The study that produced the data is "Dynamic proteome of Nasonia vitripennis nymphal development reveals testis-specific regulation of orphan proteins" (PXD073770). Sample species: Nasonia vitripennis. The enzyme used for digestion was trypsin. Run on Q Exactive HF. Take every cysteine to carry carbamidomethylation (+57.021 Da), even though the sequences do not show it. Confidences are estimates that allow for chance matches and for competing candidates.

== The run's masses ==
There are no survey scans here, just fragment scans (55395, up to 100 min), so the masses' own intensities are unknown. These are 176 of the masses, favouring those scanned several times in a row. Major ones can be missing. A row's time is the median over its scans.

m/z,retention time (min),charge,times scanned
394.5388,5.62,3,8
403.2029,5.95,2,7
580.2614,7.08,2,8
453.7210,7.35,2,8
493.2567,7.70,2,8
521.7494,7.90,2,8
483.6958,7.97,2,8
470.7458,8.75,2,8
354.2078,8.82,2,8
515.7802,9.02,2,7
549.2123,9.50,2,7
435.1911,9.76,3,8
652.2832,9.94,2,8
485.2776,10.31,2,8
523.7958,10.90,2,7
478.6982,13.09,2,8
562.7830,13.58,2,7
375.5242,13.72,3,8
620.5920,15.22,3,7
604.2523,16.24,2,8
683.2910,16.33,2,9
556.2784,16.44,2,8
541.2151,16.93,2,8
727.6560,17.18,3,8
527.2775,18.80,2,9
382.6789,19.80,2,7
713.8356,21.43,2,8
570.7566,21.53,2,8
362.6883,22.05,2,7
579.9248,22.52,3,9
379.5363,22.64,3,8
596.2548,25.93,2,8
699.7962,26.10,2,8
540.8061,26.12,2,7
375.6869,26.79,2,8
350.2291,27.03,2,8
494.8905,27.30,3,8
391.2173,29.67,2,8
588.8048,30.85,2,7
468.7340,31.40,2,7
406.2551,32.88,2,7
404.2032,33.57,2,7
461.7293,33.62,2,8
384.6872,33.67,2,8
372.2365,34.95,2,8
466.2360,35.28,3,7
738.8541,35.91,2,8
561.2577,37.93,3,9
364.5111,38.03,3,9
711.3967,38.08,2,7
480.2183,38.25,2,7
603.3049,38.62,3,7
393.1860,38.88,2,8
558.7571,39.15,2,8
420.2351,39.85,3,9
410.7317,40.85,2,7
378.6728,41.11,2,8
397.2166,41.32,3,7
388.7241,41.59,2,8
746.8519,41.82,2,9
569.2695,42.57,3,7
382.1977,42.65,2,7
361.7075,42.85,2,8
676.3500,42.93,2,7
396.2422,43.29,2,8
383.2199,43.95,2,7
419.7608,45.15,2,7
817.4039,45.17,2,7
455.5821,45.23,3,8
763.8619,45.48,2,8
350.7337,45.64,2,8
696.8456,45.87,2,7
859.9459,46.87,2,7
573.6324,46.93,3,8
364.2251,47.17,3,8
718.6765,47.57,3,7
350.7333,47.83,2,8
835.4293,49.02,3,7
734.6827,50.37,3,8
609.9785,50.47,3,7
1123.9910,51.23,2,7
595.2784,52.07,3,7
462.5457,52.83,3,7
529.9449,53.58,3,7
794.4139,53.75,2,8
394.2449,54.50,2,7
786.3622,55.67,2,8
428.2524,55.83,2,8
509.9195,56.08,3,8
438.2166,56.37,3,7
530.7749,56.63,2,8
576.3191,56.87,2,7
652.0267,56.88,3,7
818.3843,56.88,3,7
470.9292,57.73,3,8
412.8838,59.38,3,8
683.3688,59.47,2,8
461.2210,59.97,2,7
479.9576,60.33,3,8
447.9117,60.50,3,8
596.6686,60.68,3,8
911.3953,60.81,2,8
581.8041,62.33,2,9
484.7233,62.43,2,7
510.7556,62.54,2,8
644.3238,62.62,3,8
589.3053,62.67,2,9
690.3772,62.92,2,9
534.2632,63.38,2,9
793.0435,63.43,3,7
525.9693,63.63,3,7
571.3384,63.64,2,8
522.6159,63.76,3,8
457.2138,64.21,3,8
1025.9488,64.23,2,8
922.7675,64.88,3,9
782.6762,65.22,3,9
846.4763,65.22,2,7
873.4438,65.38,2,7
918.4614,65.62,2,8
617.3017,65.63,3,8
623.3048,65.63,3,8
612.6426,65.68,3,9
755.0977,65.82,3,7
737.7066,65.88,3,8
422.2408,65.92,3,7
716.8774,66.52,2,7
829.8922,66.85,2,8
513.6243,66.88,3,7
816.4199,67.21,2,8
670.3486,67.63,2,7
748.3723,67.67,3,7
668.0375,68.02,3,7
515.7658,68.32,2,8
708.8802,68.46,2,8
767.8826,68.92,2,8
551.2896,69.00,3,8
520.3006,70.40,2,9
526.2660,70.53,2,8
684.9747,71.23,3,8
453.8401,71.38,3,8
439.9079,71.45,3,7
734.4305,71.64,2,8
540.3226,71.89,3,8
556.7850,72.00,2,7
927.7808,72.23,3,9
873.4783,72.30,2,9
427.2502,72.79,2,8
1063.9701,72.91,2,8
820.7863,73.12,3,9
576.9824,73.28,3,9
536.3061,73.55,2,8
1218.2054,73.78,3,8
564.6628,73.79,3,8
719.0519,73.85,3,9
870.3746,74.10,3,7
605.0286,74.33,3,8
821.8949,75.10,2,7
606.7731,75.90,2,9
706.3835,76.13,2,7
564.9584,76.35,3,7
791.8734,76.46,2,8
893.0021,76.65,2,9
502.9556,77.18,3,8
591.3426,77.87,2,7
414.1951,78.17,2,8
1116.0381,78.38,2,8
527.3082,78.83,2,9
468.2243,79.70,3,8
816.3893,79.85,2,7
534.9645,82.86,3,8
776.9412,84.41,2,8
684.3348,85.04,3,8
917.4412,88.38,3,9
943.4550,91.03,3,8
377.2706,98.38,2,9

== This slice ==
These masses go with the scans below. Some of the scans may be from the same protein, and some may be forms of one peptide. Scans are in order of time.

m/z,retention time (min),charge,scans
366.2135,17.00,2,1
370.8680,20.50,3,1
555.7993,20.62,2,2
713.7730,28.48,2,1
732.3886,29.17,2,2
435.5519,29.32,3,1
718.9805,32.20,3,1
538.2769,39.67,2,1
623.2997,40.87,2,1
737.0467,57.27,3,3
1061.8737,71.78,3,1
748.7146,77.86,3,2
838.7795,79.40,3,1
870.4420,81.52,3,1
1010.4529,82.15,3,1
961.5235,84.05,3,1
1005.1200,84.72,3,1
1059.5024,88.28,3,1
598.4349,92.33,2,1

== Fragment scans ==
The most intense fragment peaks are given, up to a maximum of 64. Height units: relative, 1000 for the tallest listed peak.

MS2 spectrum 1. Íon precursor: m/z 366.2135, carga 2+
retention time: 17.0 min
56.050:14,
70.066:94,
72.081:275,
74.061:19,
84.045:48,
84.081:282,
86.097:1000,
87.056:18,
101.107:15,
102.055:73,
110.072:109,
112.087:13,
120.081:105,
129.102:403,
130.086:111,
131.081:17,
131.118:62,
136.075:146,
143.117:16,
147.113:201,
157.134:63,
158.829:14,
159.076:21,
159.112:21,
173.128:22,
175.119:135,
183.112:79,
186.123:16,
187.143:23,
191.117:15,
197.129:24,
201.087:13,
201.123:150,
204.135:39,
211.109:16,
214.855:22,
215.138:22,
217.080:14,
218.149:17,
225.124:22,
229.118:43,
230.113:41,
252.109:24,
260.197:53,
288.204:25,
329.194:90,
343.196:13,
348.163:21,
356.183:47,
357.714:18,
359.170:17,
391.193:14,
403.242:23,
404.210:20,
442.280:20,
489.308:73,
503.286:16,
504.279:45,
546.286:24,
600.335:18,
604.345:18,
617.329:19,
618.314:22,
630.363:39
Match: none found

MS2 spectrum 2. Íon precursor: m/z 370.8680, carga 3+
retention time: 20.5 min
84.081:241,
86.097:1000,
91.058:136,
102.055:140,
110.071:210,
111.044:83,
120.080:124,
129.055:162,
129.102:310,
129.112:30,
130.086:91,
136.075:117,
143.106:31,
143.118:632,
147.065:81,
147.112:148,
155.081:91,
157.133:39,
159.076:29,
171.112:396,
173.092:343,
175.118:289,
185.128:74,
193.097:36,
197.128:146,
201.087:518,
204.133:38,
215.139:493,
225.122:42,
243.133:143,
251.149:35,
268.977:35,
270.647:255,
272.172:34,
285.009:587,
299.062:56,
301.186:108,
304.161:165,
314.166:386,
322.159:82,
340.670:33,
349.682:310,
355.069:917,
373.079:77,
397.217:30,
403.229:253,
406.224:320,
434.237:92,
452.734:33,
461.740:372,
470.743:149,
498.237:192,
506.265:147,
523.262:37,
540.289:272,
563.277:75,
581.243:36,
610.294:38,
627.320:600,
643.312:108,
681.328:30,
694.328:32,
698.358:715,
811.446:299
Match: VAELASHVER
How sure: near certain, 99%
Competing matches: -
Protein: Thioredoxin domain-containing protein 9 (A0A7M7QD02)
Fragment annotation: 86.097 (immonium L/I), 102.055 (immonium E), 110.071 (immonium H), 129.112 (immonium R), 143.118 (a2), 157.133 (int. LA-CO), 159.076 (int. AS), 171.112 (b2), 173.092 (int. AE-CO), 175.118 (y1), 185.128 (int. LA), 201.087 (int. AE), 215.139 (int. EL-CO), 225.122 (int. EL-H2O), 243.133 (int. EL), 270.647 (y4++), 304.161 (y2), 314.166 (y5++), 349.682 (y6++), 397.217 (y7-H2O++), 403.229 (y3), 406.224 (y7++), 461.740 (y8-H2O++), 470.743 (y8++), 506.265 (y9++), 523.262 (y4-NH3), 540.289 (y4), 610.294 (y5-NH3), 627.320 (y5), 681.328 (y6-NH3), 698.358 (y6), 811.446 (y7)

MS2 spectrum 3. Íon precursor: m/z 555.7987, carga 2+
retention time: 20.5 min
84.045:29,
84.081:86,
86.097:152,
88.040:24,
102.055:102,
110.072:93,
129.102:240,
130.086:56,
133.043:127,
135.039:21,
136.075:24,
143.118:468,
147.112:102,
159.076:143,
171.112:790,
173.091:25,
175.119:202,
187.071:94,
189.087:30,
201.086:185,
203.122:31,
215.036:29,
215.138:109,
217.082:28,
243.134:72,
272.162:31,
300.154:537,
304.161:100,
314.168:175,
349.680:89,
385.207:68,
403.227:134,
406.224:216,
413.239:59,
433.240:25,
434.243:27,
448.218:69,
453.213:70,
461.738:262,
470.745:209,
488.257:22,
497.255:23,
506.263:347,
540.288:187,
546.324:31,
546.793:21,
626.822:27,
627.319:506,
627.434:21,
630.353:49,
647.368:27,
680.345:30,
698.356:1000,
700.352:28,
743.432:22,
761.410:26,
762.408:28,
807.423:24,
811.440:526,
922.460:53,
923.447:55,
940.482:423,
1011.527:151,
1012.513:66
The same neutral mass as scan 2, in a different charge state and at about the same time. The peaks in common include that scan's y4, y5, y6, y6++, y7, y7++, y8++ and y9++.
Match: VAELASHVER
How sure: near certain, 99%
Competing matches: -
Protein: Thioredoxin domain-containing protein 9 (A0A7M7QD02)
Fragment annotation: 84.045 (immonium E-H2O), 86.097 (immonium L/I), 102.055 (immonium E), 110.072 (immonium H), 143.118 (a2), 159.076 (int. AS), 171.112 (b2), 173.091 (int. AE-CO), 175.119 (y1), 201.086 (int. AE), 215.138 (int. EL-CO), 243.134 (int. EL), 272.162 (a3), 300.154 (b3), 304.161 (y2), 314.168 (int. AEL), 349.680 (y6++), 385.207 (int. AELA), 403.227 (y3), 406.224 (y7++), 413.239 (b4), 461.738 (y8-H2O++), 470.745 (y8++), 497.255 (y9-H2O++), 506.263 (y9++), 540.288 (y4), 546.793 (p-H2O++), 627.319 (y5), 680.345 (y6-H2O), 698.356 (y6), 811.440 (y7), 940.482 (y8), 1011.527 (y9)
Likely co-fragmented peptide: DACNTLTNAK (2+, m/z 554.26): 147.112 (y1), 187.071 (b2), 433.240 (y4), 546.324 (y5), 647.368 (y6), 761.410 (y7)

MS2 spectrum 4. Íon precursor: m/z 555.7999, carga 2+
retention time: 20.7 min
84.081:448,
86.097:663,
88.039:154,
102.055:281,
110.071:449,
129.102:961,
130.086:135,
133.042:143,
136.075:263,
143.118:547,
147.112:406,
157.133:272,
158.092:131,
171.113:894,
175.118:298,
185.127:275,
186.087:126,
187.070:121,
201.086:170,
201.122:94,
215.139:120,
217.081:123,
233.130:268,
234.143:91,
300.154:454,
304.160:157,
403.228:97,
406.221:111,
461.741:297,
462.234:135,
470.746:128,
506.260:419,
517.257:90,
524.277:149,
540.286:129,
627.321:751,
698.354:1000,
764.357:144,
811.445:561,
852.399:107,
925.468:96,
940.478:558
Same precursor as scan 3 and at about the same time. Recurring here: that scan's y4, y5, y6, y7, y7++, y8, y8++ and y9++.
Match: VAELASHVER
How sure: near certain, 99%
Competing matches: -
Protein: Thioredoxin domain-containing protein 9 (A0A7M7QD02)
Fragment annotation: 86.097 (immonium L/I), 102.055 (immonium E), 110.071 (immonium H), 143.118 (a2), 157.133 (int. LA-CO), 158.092 (y1-NH3), 171.113 (b2), 175.118 (y1), 185.127 (int. LA), 201.086 (int. AE), 300.154 (b3), 304.160 (y2), 403.228 (y3), 406.221 (y7++), 461.741 (y8-H2O++), 462.234 (y8-NH3++), 470.746 (y8++), 506.260 (y9++), 540.286 (y4), 627.321 (y5), 698.354 (y6), 811.445 (y7), 940.478 (y8)

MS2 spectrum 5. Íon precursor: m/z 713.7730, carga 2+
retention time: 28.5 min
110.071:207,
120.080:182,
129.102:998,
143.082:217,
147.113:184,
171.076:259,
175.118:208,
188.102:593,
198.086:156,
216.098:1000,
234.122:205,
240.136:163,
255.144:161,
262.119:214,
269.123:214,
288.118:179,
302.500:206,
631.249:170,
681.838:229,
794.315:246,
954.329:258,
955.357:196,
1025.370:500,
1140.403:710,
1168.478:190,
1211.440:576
Match: NTADACYCTDHV
How sure: near certain, 99%
Competing matches: -
Protein: Peptidase S1 domain-containing protein (100116990, A0A7M6UDR1)
Fragment annotation: 110.071 (immonium H), 188.102 (a2), 198.086 (b2-H2O), 216.098 (b2), 255.144 (y2), 269.123 (b3-H2O), 288.118 (int. TAD), 631.249 (y5), 794.315 (y6), 954.329 (y7), 1025.370 (y8), 1140.403 (y9), 1211.440 (y10)

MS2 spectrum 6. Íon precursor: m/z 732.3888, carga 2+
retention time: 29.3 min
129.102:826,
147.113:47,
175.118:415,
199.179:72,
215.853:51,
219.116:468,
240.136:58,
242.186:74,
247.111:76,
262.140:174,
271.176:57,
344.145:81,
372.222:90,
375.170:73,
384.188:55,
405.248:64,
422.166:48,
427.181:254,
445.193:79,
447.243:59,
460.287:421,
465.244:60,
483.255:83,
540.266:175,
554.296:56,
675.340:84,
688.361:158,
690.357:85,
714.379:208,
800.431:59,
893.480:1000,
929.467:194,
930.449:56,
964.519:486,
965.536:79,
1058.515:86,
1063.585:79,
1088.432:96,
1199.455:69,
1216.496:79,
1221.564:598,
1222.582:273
Match: unknown

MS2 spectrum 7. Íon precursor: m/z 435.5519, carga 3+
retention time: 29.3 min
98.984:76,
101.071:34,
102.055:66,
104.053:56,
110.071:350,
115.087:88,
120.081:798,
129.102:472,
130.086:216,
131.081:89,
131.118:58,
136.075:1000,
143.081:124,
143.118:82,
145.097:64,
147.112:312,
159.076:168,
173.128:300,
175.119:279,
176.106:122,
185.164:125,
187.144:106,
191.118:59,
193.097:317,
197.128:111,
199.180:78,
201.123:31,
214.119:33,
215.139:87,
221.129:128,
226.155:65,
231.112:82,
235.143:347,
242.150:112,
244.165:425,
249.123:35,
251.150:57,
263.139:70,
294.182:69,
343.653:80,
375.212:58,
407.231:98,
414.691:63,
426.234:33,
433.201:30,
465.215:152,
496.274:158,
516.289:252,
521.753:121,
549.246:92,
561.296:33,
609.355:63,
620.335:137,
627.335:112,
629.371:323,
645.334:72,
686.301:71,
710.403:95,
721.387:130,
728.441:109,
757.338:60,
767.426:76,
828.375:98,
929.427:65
Match: YVLTAAHCVDR
How sure: near certain, 99%
Competing matches: -
Protein: Peptidase S1 domain-containing protein (100116990, A0A7M6UDR1)
Fragment annotation: 110.071 (immonium H), 136.075 (immonium Y), 175.119 (y1), 235.143 (a2), 263.139 (b2), 343.653 (y5++), 414.691 (y7++), 465.215 (y8++), 521.753 (y9++), 549.246 (y4), 686.301 (y5), 757.338 (y6), 828.375 (y7), 929.427 (y8)

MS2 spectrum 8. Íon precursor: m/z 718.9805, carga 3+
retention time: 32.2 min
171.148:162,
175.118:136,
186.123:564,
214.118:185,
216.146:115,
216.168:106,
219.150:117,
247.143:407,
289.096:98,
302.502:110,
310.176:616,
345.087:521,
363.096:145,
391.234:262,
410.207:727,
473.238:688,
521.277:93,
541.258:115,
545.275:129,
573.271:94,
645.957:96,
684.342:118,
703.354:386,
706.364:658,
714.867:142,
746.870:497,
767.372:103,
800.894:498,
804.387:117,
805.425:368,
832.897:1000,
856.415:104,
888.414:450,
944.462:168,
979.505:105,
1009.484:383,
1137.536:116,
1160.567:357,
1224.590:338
Match: DSCQGDSGGPLHIM(+15.99)SEGVHR
How sure: very likely, 90%
Competing matches: -
Protein: Peptidase S1 domain-containing protein (100116990, A0A7M6UDR1)
Fragment annotation: 175.118 (y1), 345.087 (b3-H2O), 363.096 (b3), 541.258 (y9++), 684.342 (y6), 703.354 (y13++), 714.867 (y14-CH4SO++), 746.870 (y14++), 800.894 (y16-CH4SO++), 804.387 (y15++), 832.897 (y16++), 888.414 (y17-NH3++), 944.462 (y8)

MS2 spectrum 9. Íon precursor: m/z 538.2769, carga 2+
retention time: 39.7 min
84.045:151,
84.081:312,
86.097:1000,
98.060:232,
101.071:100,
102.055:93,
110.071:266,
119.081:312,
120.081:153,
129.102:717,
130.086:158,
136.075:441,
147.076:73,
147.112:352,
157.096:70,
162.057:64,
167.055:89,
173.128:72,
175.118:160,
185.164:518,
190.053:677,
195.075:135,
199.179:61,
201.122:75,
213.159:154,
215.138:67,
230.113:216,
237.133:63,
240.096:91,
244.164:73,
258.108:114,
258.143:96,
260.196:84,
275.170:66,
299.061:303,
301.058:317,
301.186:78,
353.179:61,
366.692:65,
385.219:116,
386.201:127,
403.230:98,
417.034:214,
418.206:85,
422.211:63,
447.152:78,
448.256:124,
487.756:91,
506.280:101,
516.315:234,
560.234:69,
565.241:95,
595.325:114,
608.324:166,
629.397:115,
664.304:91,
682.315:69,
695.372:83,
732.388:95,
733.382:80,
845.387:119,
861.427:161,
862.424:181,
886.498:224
Match: (+42.01)-M(+15.99)EQIIQQK
How sure: near certain, 99%
Competing matches: -
Protein: Thioredoxin domain-containing protein 9 (A0A7M7QD02)
Fragment annotation: 84.045 (immonium E-H2O), 84.081 (immonium K-NH3), 86.097 (immonium L/I), 101.071 (immonium Q), 102.055 (immonium E), 129.102 (y1-H2O), 130.086 (y1-NH3), 147.112 (y1), 162.057 (a1), 190.053 (b1), 258.143 (y2-NH3), 275.170 (y2), 385.219 (y3-H2O), 386.201 (y3-NH3), 403.230 (y3), 447.152 (b3), 516.315 (y4), 560.234 (b4), 629.397 (y5), 886.498 (y7)
Likely co-fragmented peptide: VIEHFFGPK (2+, m/z 537.29): 213.159 (b2), 244.164 (y2), 301.186 (y3), 448.256 (y4), 595.325 (y5), 861.427 (y7)

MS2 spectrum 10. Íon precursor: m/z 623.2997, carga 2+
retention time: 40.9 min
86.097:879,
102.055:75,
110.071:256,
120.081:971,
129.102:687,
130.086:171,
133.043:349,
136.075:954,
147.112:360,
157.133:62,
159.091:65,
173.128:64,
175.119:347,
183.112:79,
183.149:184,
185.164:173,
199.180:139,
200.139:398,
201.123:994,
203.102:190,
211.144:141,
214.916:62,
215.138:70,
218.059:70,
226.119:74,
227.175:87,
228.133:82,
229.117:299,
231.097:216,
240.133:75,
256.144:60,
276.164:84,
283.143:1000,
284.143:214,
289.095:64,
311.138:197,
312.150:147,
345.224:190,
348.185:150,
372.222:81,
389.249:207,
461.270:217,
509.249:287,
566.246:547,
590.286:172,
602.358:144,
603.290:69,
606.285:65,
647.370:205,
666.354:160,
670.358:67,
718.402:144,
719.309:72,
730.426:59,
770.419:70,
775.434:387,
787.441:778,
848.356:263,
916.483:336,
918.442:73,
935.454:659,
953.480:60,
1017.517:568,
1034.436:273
Match: FYCGASVINSK
How sure: near certain, 99%
Competing matches: -
Protein: Peptidase S1 domain-containing protein (100116990, A0A7M6UDR1)
Fragment annotation: 86.097 (immonium L/I), 120.081 (immonium F), 129.102 (y1-H2O), 130.086 (y1-NH3), 133.043 (immonium C(cam)), 136.075 (immonium Y), 147.112 (y1), 283.143 (a2), 289.095 (int. CGA), 311.138 (b2), 348.185 (y3), 461.270 (y4), 647.370 (y6), 718.402 (y7), 775.434 (y8), 918.442 (y9-NH3), 935.454 (y9)

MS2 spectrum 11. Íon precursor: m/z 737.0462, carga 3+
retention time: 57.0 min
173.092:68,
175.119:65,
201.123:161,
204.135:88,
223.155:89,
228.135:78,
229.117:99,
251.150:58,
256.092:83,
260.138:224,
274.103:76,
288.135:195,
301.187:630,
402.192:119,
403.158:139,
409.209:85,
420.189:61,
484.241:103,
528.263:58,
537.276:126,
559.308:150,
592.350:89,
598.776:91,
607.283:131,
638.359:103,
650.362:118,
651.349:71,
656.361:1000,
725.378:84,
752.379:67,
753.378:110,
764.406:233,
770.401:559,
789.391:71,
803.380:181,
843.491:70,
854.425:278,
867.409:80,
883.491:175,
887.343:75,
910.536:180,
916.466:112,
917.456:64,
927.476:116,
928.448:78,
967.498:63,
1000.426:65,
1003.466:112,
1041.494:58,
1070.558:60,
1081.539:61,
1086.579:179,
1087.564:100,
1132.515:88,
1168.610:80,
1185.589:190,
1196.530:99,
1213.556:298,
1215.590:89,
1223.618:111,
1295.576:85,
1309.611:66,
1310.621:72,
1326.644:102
Match: IAHSGAINYNGDLLNPPDVTK
How sure: near certain, 99%
Competing matches: -
Protein: Thioredoxin domain-containing protein 9 (A0A7M7QD02)
Fragment annotation: 201.123 (int. VT), 228.135 (int. IN), 229.117 (int. DL), 260.138 (b6-H2O++), 409.209 (int. PPDV), 537.276 (b6), 559.308 (y5), 598.776 (b12-NH3++), 607.283 (b12++), 638.359 (y6-H2O), 650.362 (b7), 656.361 (y6), 753.378 (y7-NH3), 764.406 (b8), 770.401 (y7), 883.491 (y8), 927.476 (b9), 1168.610 (y11), 1196.530 (b12-NH3), 1213.556 (b12), 1309.611 (b13-NH3), 1310.621 (b13-NH3 iso1), 1326.644 (b13)

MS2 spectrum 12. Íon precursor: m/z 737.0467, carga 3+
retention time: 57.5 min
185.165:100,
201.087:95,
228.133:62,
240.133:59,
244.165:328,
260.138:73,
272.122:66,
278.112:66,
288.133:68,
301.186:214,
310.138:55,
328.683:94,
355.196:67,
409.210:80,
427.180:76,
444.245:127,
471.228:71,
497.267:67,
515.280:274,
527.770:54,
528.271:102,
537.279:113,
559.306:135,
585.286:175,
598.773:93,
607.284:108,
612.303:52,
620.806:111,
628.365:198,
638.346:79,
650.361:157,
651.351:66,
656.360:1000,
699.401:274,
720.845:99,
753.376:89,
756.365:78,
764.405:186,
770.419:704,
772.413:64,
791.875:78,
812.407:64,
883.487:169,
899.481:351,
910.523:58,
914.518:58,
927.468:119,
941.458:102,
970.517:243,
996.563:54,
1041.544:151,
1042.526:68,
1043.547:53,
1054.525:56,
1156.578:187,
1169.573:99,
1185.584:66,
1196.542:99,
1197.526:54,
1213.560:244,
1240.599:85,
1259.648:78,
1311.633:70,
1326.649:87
The same precursor as scan 11 and at about the same time. Shared peaks include scan 11's b8, b9, b12, b12++, b13, y5, y6 and y8.
Match: IAHSGAINYNGDLLNPPDVTK
How sure: very likely, 90%
Competing matches: -
Protein: Thioredoxin domain-containing protein 9 (A0A7M7QD02)
Fragment annotation: 228.133 (int. IN), 260.138 (b6-H2O++), 278.112 (int. NY), 310.138 (int. PPD), 328.683 (y6++), 409.210 (int. PPDV), 444.245 (y4-H2O), 537.279 (b6), 559.306 (y5), 598.773 (b12-NH3++), 607.284 (b12++), 638.346 (y6-H2O), 650.361 (b7), 656.360 (y6), 753.376 (y7-NH3), 764.405 (b8), 883.487 (y8), 927.468 (b9), 996.563 (y9), 1196.542 (b12-NH3), 1213.560 (b12), 1326.649 (b13)
Likely co-fragmented peptide: KEKEPAEELDAAEAALAAEPK (3+, m/z 737.38): 244.165 (y2), 515.280 (b4), 628.365 (y6), 699.401 (y7), 899.481 (y9), 941.458 (b8), 970.517 (y10), 1156.578 (y12), 1169.573 (b10), 1240.599 (b11)

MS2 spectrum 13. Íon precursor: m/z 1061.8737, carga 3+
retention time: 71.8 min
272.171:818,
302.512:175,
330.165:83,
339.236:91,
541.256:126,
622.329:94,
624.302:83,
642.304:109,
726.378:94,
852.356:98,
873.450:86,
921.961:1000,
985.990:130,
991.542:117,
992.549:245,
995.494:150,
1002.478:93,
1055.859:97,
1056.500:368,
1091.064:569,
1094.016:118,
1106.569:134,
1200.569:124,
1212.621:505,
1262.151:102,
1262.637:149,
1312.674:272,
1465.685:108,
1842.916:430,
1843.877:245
Match: no confident match

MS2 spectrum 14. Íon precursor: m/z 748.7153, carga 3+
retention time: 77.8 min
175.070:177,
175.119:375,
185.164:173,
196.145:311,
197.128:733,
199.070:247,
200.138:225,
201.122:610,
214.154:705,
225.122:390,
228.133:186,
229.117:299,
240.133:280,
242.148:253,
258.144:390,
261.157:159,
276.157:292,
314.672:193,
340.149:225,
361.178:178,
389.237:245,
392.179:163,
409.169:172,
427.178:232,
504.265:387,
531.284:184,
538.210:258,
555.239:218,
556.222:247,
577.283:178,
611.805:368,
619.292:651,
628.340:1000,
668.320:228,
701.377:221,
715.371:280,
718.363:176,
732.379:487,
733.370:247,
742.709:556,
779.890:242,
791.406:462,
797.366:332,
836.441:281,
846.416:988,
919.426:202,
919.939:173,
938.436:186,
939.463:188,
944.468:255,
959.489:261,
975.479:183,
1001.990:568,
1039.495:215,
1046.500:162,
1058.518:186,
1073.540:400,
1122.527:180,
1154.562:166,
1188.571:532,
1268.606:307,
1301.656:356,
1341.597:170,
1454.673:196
Match: QLDSEIEKLDNLNIDDIEK
How sure: near certain, 99%
Competing matches: -
Protein: Thioredoxin domain-containing protein 9 (A0A7M7QD02)
Fragment annotation: 200.138 (int. NL-CO), 201.122 (int. LD-CO), 214.154 (a2), 225.122 (b2-NH3), 228.133 (int. NL), 229.117 (int. LD), 242.148 (b2), 258.144 (y2-H2O), 276.157 (y2), 340.149 (b3-NH3), 389.237 (y3), 427.178 (b4-NH3), 504.265 (y4), 555.239 (b5-H2O), 556.222 (b5-NH3), 577.283 (b10-H2O++), 619.292 (y5), 668.320 (b6-H2O), 715.371 (y12++), 732.379 (y6), 742.709 (p-H2O+++), 779.890 (y13++), 797.366 (b7-H2O), 836.441 (y14++), 846.416 (y7), 919.939 (b16-NH3++), 944.468 (y16++), 959.489 (y8), 1001.990 (y17++), 1058.518 (y18++), 1073.540 (y9), 1154.562 (b10-NH3), 1188.571 (y10), 1268.606 (b11-NH3), 1301.656 (y11)

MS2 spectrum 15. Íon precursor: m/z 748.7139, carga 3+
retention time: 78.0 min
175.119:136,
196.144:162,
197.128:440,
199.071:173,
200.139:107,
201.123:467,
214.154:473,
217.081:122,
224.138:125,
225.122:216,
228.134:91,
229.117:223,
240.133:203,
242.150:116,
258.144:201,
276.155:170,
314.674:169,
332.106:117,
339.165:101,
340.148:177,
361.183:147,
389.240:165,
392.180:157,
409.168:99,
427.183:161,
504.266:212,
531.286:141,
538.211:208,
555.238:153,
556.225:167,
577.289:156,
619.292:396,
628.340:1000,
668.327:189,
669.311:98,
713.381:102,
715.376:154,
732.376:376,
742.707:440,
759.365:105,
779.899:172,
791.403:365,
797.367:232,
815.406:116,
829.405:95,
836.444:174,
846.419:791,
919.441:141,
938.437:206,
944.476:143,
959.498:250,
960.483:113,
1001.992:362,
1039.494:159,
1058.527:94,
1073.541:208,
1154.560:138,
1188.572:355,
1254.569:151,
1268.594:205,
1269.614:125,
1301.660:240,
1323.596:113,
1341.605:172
Same precursor as scan 14 and at about the same time. Shared peaks include that scan's y10, y11, y12++, y13++, y14++, y16++, y17++ and y18++.
Match: QLDSEIEKLDNLNIDDIEK
How sure: near certain, 99%
Competing matches: -
Protein: Thioredoxin domain-containing protein 9 (A0A7M7QD02)
Fragment annotation: 199.071 (int. SE-H2O), 200.139 (int. NL-CO), 201.123 (int. LD-CO), 214.154 (a2), 217.081 (int. SE), 224.138 (b2-H2O), 225.122 (b2-NH3), 228.134 (int. NL), 229.117 (int. LD), 242.150 (b2), 258.144 (y2-H2O), 276.155 (y2), 332.106 (int. DSE), 339.165 (b3-H2O), 340.148 (b3-NH3), 389.240 (y3), 427.183 (b4-NH3), 504.266 (y4), 555.238 (b5-H2O), 556.225 (b5-NH3), 577.289 (b10-H2O++), 619.292 (y5), 668.327 (b6-H2O), 669.311 (b6-NH3), 715.376 (y12++), 732.376 (y6), 742.707 (p-H2O+++), 779.899 (y13++), 797.367 (b7-H2O), 836.444 (y14++), 846.419 (y7), 919.441 (b16-H2O++), 944.476 (y16++), 959.498 (y8), 1001.992 (y17++), 1058.527 (y18++), 1073.541 (y9), 1154.560 (b10-NH3), 1188.572 (y10), 1268.594 (b11-NH3), 1301.660 (y11)

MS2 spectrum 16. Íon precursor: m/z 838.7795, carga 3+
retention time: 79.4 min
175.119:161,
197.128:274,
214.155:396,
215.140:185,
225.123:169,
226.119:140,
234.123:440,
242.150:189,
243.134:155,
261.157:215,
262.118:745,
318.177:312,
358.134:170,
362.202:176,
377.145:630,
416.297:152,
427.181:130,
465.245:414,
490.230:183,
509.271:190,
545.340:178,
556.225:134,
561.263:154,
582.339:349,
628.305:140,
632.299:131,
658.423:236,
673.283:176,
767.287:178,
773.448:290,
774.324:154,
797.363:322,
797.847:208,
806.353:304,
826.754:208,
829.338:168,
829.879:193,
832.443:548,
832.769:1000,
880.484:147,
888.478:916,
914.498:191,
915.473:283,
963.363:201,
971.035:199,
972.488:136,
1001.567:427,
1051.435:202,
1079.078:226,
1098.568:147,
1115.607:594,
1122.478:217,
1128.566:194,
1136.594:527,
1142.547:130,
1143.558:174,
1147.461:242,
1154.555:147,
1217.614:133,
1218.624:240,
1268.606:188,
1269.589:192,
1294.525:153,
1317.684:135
Match: QLDSEIEKLDNLNIDDIEKLR isolated at M+1
How sure: very likely, 95%
Competing matches: -
Protein: Thioredoxin domain-containing protein 9 (A0A7M7QD02)
Fragment annotation: 175.119 (y1), 214.155 (a2), 215.140 (int. EI-CO), 225.123 (b2-NH3), 242.150 (b2), 243.134 (int. EI), 416.297 (y3), 427.181 (b4-NH3), 545.340 (y4), 556.225 (b5-NH3), 658.423 (y5), 773.448 (y6), 797.363 (b7-H2O), 832.443 (p-H2O+++), 832.769 (p-NH3+++), 888.478 (y7), 914.498 (y15++), 971.035 (y16++), 1001.567 (y8), 1079.078 (y18++), 1098.568 (y9-NH3), 1115.607 (y9), 1136.594 (y19++), 1154.555 (b10-NH3), 1268.606 (b11-NH3)

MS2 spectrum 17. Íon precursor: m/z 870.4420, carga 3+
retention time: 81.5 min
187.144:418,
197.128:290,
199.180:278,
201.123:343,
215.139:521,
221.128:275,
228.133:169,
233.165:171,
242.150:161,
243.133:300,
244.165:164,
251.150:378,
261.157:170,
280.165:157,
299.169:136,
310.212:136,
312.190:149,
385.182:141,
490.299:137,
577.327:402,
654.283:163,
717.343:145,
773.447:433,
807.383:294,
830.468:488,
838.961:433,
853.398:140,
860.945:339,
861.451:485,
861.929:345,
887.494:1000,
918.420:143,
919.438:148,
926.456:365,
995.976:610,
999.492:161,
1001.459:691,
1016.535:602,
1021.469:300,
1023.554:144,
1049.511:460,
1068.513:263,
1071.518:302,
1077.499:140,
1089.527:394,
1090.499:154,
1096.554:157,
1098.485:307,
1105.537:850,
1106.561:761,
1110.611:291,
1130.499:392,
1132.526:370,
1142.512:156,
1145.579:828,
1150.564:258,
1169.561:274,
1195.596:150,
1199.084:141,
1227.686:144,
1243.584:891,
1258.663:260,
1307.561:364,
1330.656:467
Match: TFTGETGIATGWGAIEEGGPVSTTLR isolated at M+1
How sure: very likely, 90%
Competing matches: -
Protein: Peptidase S1 domain-containing protein (100116990, A0A7M6UDR1)
Fragment annotation: 221.128 (a2), 242.150 (int. GIA), 280.165 (y5-H2O++), 490.299 (y4), 577.327 (y5), 773.447 (y7), 807.383 (b8), 830.468 (y8), 887.494 (y9), 1016.535 (y10), 1145.579 (y11), 1258.663 (y12)

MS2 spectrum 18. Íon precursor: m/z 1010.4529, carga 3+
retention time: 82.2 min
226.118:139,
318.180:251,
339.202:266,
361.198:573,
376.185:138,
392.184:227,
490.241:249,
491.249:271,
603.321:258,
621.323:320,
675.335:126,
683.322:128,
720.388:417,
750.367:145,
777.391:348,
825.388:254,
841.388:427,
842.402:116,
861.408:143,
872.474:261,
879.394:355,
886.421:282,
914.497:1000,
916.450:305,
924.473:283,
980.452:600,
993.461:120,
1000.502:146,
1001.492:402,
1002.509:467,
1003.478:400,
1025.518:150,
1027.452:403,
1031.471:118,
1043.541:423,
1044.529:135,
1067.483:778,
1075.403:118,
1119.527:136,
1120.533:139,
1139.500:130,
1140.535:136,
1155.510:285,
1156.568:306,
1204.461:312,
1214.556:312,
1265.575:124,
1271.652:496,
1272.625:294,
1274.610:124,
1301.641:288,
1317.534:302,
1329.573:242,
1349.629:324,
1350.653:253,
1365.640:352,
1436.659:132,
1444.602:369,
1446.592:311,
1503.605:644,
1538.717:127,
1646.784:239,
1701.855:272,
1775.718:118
Match: TKDYIVGFTDLGNCDDFSTEM(+15.99)LEWR isolated at M+1
How sure: near certain, 98%
Competing matches: -
Protein: Thioredoxin domain-containing protein 9 (A0A7M7QD02)
Fragment annotation: 361.198 (y2), 392.184 (int. DYI), 490.241 (y3), 491.249 (int. DYIV), 603.321 (y4), 621.323 (b5), 720.388 (b6), 750.367 (y5), 841.388 (b15-H2O++), 861.408 (y6-H2O), 879.394 (y6), 916.450 (y7-CH4SO), 924.473 (b8), 980.452 (y7), 1003.478 (y8-CH4SO), 1025.518 (b9), 1067.483 (y8), 1140.535 (b10), 1214.556 (y9), 1265.575 (y10-CH4SO), 1329.573 (y10), 1444.602 (y11), 1775.718 (y14)

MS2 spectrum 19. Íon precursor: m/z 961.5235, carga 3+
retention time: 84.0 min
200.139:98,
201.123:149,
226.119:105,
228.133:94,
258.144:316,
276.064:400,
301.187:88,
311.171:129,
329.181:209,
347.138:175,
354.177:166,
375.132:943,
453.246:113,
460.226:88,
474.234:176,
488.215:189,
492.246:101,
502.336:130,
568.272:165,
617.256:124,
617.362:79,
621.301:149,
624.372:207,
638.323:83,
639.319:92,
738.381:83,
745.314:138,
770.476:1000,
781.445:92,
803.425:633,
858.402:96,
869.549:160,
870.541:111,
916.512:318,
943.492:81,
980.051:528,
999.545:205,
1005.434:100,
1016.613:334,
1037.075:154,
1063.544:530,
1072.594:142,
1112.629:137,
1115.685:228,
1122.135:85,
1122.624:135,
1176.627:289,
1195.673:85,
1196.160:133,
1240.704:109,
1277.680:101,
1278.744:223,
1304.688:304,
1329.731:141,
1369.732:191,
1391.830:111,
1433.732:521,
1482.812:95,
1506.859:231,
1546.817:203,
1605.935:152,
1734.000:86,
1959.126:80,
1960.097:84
Match: none found
Part of the spectrum fits: CDVIEQIM(+15.99)IGEDTILR (2+, m/z 960.98): 276.064 (b2), 375.132 (b3), 488.215 (b4), 502.336 (y4), 617.256 (b5), 617.362 (y5), 745.314 (b6), 803.425 (y7), 858.402 (b7), 916.512 (y8), 1005.434 (b8), 1063.544 (y9), 1176.627 (y10), 1304.688 (y11), 1433.732 (y12), 1546.817 (y13)

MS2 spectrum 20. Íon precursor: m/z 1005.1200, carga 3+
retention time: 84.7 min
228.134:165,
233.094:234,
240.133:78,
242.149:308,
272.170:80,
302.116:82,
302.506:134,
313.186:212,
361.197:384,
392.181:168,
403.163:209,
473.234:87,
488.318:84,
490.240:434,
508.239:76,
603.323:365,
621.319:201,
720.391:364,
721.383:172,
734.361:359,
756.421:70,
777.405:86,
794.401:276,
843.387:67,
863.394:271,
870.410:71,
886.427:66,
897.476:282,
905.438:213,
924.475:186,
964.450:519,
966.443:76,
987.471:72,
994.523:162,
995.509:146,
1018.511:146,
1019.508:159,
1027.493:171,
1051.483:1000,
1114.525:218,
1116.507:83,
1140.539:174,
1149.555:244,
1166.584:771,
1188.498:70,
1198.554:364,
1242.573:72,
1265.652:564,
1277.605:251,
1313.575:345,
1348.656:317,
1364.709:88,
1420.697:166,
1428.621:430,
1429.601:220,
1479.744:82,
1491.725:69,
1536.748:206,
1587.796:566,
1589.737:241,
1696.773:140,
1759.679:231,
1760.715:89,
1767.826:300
Match: TKDYIVGFTDLGNCDDFSTEMLEWR isolated at M+1
How sure: near certain, 98%
Competing matches: -
Protein: Thioredoxin domain-containing protein 9 (A0A7M7QD02)
Fragment annotation: 361.197 (y2), 392.181 (int. DYI), 490.240 (y3), 508.239 (b4), 603.323 (y4), 621.319 (b5), 720.391 (b6), 734.361 (y5), 777.405 (b7), 863.394 (y6), 924.475 (b8), 964.450 (y7), 1051.483 (y8), 1140.539 (b10), 1198.554 (y9), 1313.575 (y10), 1428.621 (y11), 1759.679 (y14)

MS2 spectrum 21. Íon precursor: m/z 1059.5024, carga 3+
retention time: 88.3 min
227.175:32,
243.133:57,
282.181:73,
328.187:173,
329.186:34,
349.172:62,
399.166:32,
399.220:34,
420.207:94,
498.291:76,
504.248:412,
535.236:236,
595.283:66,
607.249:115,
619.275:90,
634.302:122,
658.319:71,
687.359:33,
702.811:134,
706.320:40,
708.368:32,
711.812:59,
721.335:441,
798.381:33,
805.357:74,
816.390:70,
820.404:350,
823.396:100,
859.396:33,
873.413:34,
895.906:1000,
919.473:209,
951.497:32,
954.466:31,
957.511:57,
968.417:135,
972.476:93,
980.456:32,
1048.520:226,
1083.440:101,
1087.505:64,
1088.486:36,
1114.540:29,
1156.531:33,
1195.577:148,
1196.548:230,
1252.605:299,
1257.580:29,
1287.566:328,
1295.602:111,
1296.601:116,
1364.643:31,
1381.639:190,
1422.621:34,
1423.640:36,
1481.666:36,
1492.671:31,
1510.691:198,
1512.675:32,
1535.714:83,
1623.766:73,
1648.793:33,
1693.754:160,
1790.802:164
Match: no confident match

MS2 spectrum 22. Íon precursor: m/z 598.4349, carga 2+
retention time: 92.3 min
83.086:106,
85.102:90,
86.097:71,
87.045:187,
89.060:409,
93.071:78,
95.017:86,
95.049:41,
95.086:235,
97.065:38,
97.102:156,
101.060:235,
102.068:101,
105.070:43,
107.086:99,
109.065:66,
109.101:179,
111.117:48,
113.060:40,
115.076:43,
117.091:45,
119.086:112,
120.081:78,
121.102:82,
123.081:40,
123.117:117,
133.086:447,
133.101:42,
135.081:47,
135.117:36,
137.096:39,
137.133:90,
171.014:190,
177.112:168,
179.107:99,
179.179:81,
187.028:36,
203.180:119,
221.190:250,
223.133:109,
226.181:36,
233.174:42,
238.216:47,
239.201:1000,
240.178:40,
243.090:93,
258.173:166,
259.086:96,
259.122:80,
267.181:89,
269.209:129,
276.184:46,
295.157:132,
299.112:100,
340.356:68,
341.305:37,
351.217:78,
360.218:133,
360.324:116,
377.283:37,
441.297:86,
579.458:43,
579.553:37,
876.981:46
Match: no confident match

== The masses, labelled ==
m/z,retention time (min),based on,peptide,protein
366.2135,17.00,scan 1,no label,-
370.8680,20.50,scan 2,VAELASHVER,Thioredoxin domain-containing protein 9 (A0A7M7QD02)
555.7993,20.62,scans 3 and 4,VAELASHVER,Thioredoxin domain-containing protein 9 (A0A7M7QD02)
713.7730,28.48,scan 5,NTADACYCTDHV,Peptidase S1 domain-containing protein (A0A7M6UDR1)
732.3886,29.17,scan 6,no label,-
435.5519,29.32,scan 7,YVLTAAHCVDR,Peptidase S1 domain-containing protein (A0A7M6UDR1)
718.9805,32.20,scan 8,DSCQGDSGGPLHIM(+15.99)SEGVHR,Peptidase S1 domain-containing protein (A0A7M6UDR1)
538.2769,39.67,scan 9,(+42.01)-M(+15.99)EQIIQQK,Thioredoxin domain-containing protein 9 (A0A7M7QD02)
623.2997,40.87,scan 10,FYCGASVINSK,Peptidase S1 domain-containing protein (A0A7M6UDR1)
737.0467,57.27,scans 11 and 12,IAHSGAINYNGDLLNPPDVTK,Thioredoxin domain-containing protein 9 (A0A7M7QD02)
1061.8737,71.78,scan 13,no label,-
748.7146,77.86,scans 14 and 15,QLDSEIEKLDNLNIDDIEK,Thioredoxin domain-containing protein 9 (A0A7M7QD02)
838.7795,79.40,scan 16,QLDSEIEKLDNLNIDDIEKLR isolated at M+1,Thioredoxin domain-containing protein 9 (A0A7M7QD02)
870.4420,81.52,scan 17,TFTGETGIATGWGAIEEGGPVSTTLR isolated at M+1,Peptidase S1 domain-containing protein (A0A7M6UDR1)
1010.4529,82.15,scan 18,TKDYIVGFTDLGNCDDFSTEM(+15.99)LEWR isolated at M+1,Thioredoxin domain-containing protein 9 (A0A7M7QD02)
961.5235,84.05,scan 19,no label,-
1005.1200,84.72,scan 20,TKDYIVGFTDLGNCDDFSTEMLEWR isolated at M+1,Thioredoxin domain-containing protein 9 (A0A7M7QD02)
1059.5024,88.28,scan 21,no label,-
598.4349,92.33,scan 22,no label,-

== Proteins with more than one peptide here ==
- Scans 2, 3, 4, 9, 11, 12, 14, 15, 16, 18 and 20: 6 peptides of Thioredoxin domain-containing protein 9 (A0A7M7QD02). These scans cover residues 1-39 and 145-190 of its 213 residues.
- Scans 5, 7, 8, 10 and 17: 5 peptides of Peptidase S1 domain-containing protein (100116990, A0A7M6UDR1). These scans cover residues 118-139, 211-236, 273-292 and 325-336 of its 340 residues.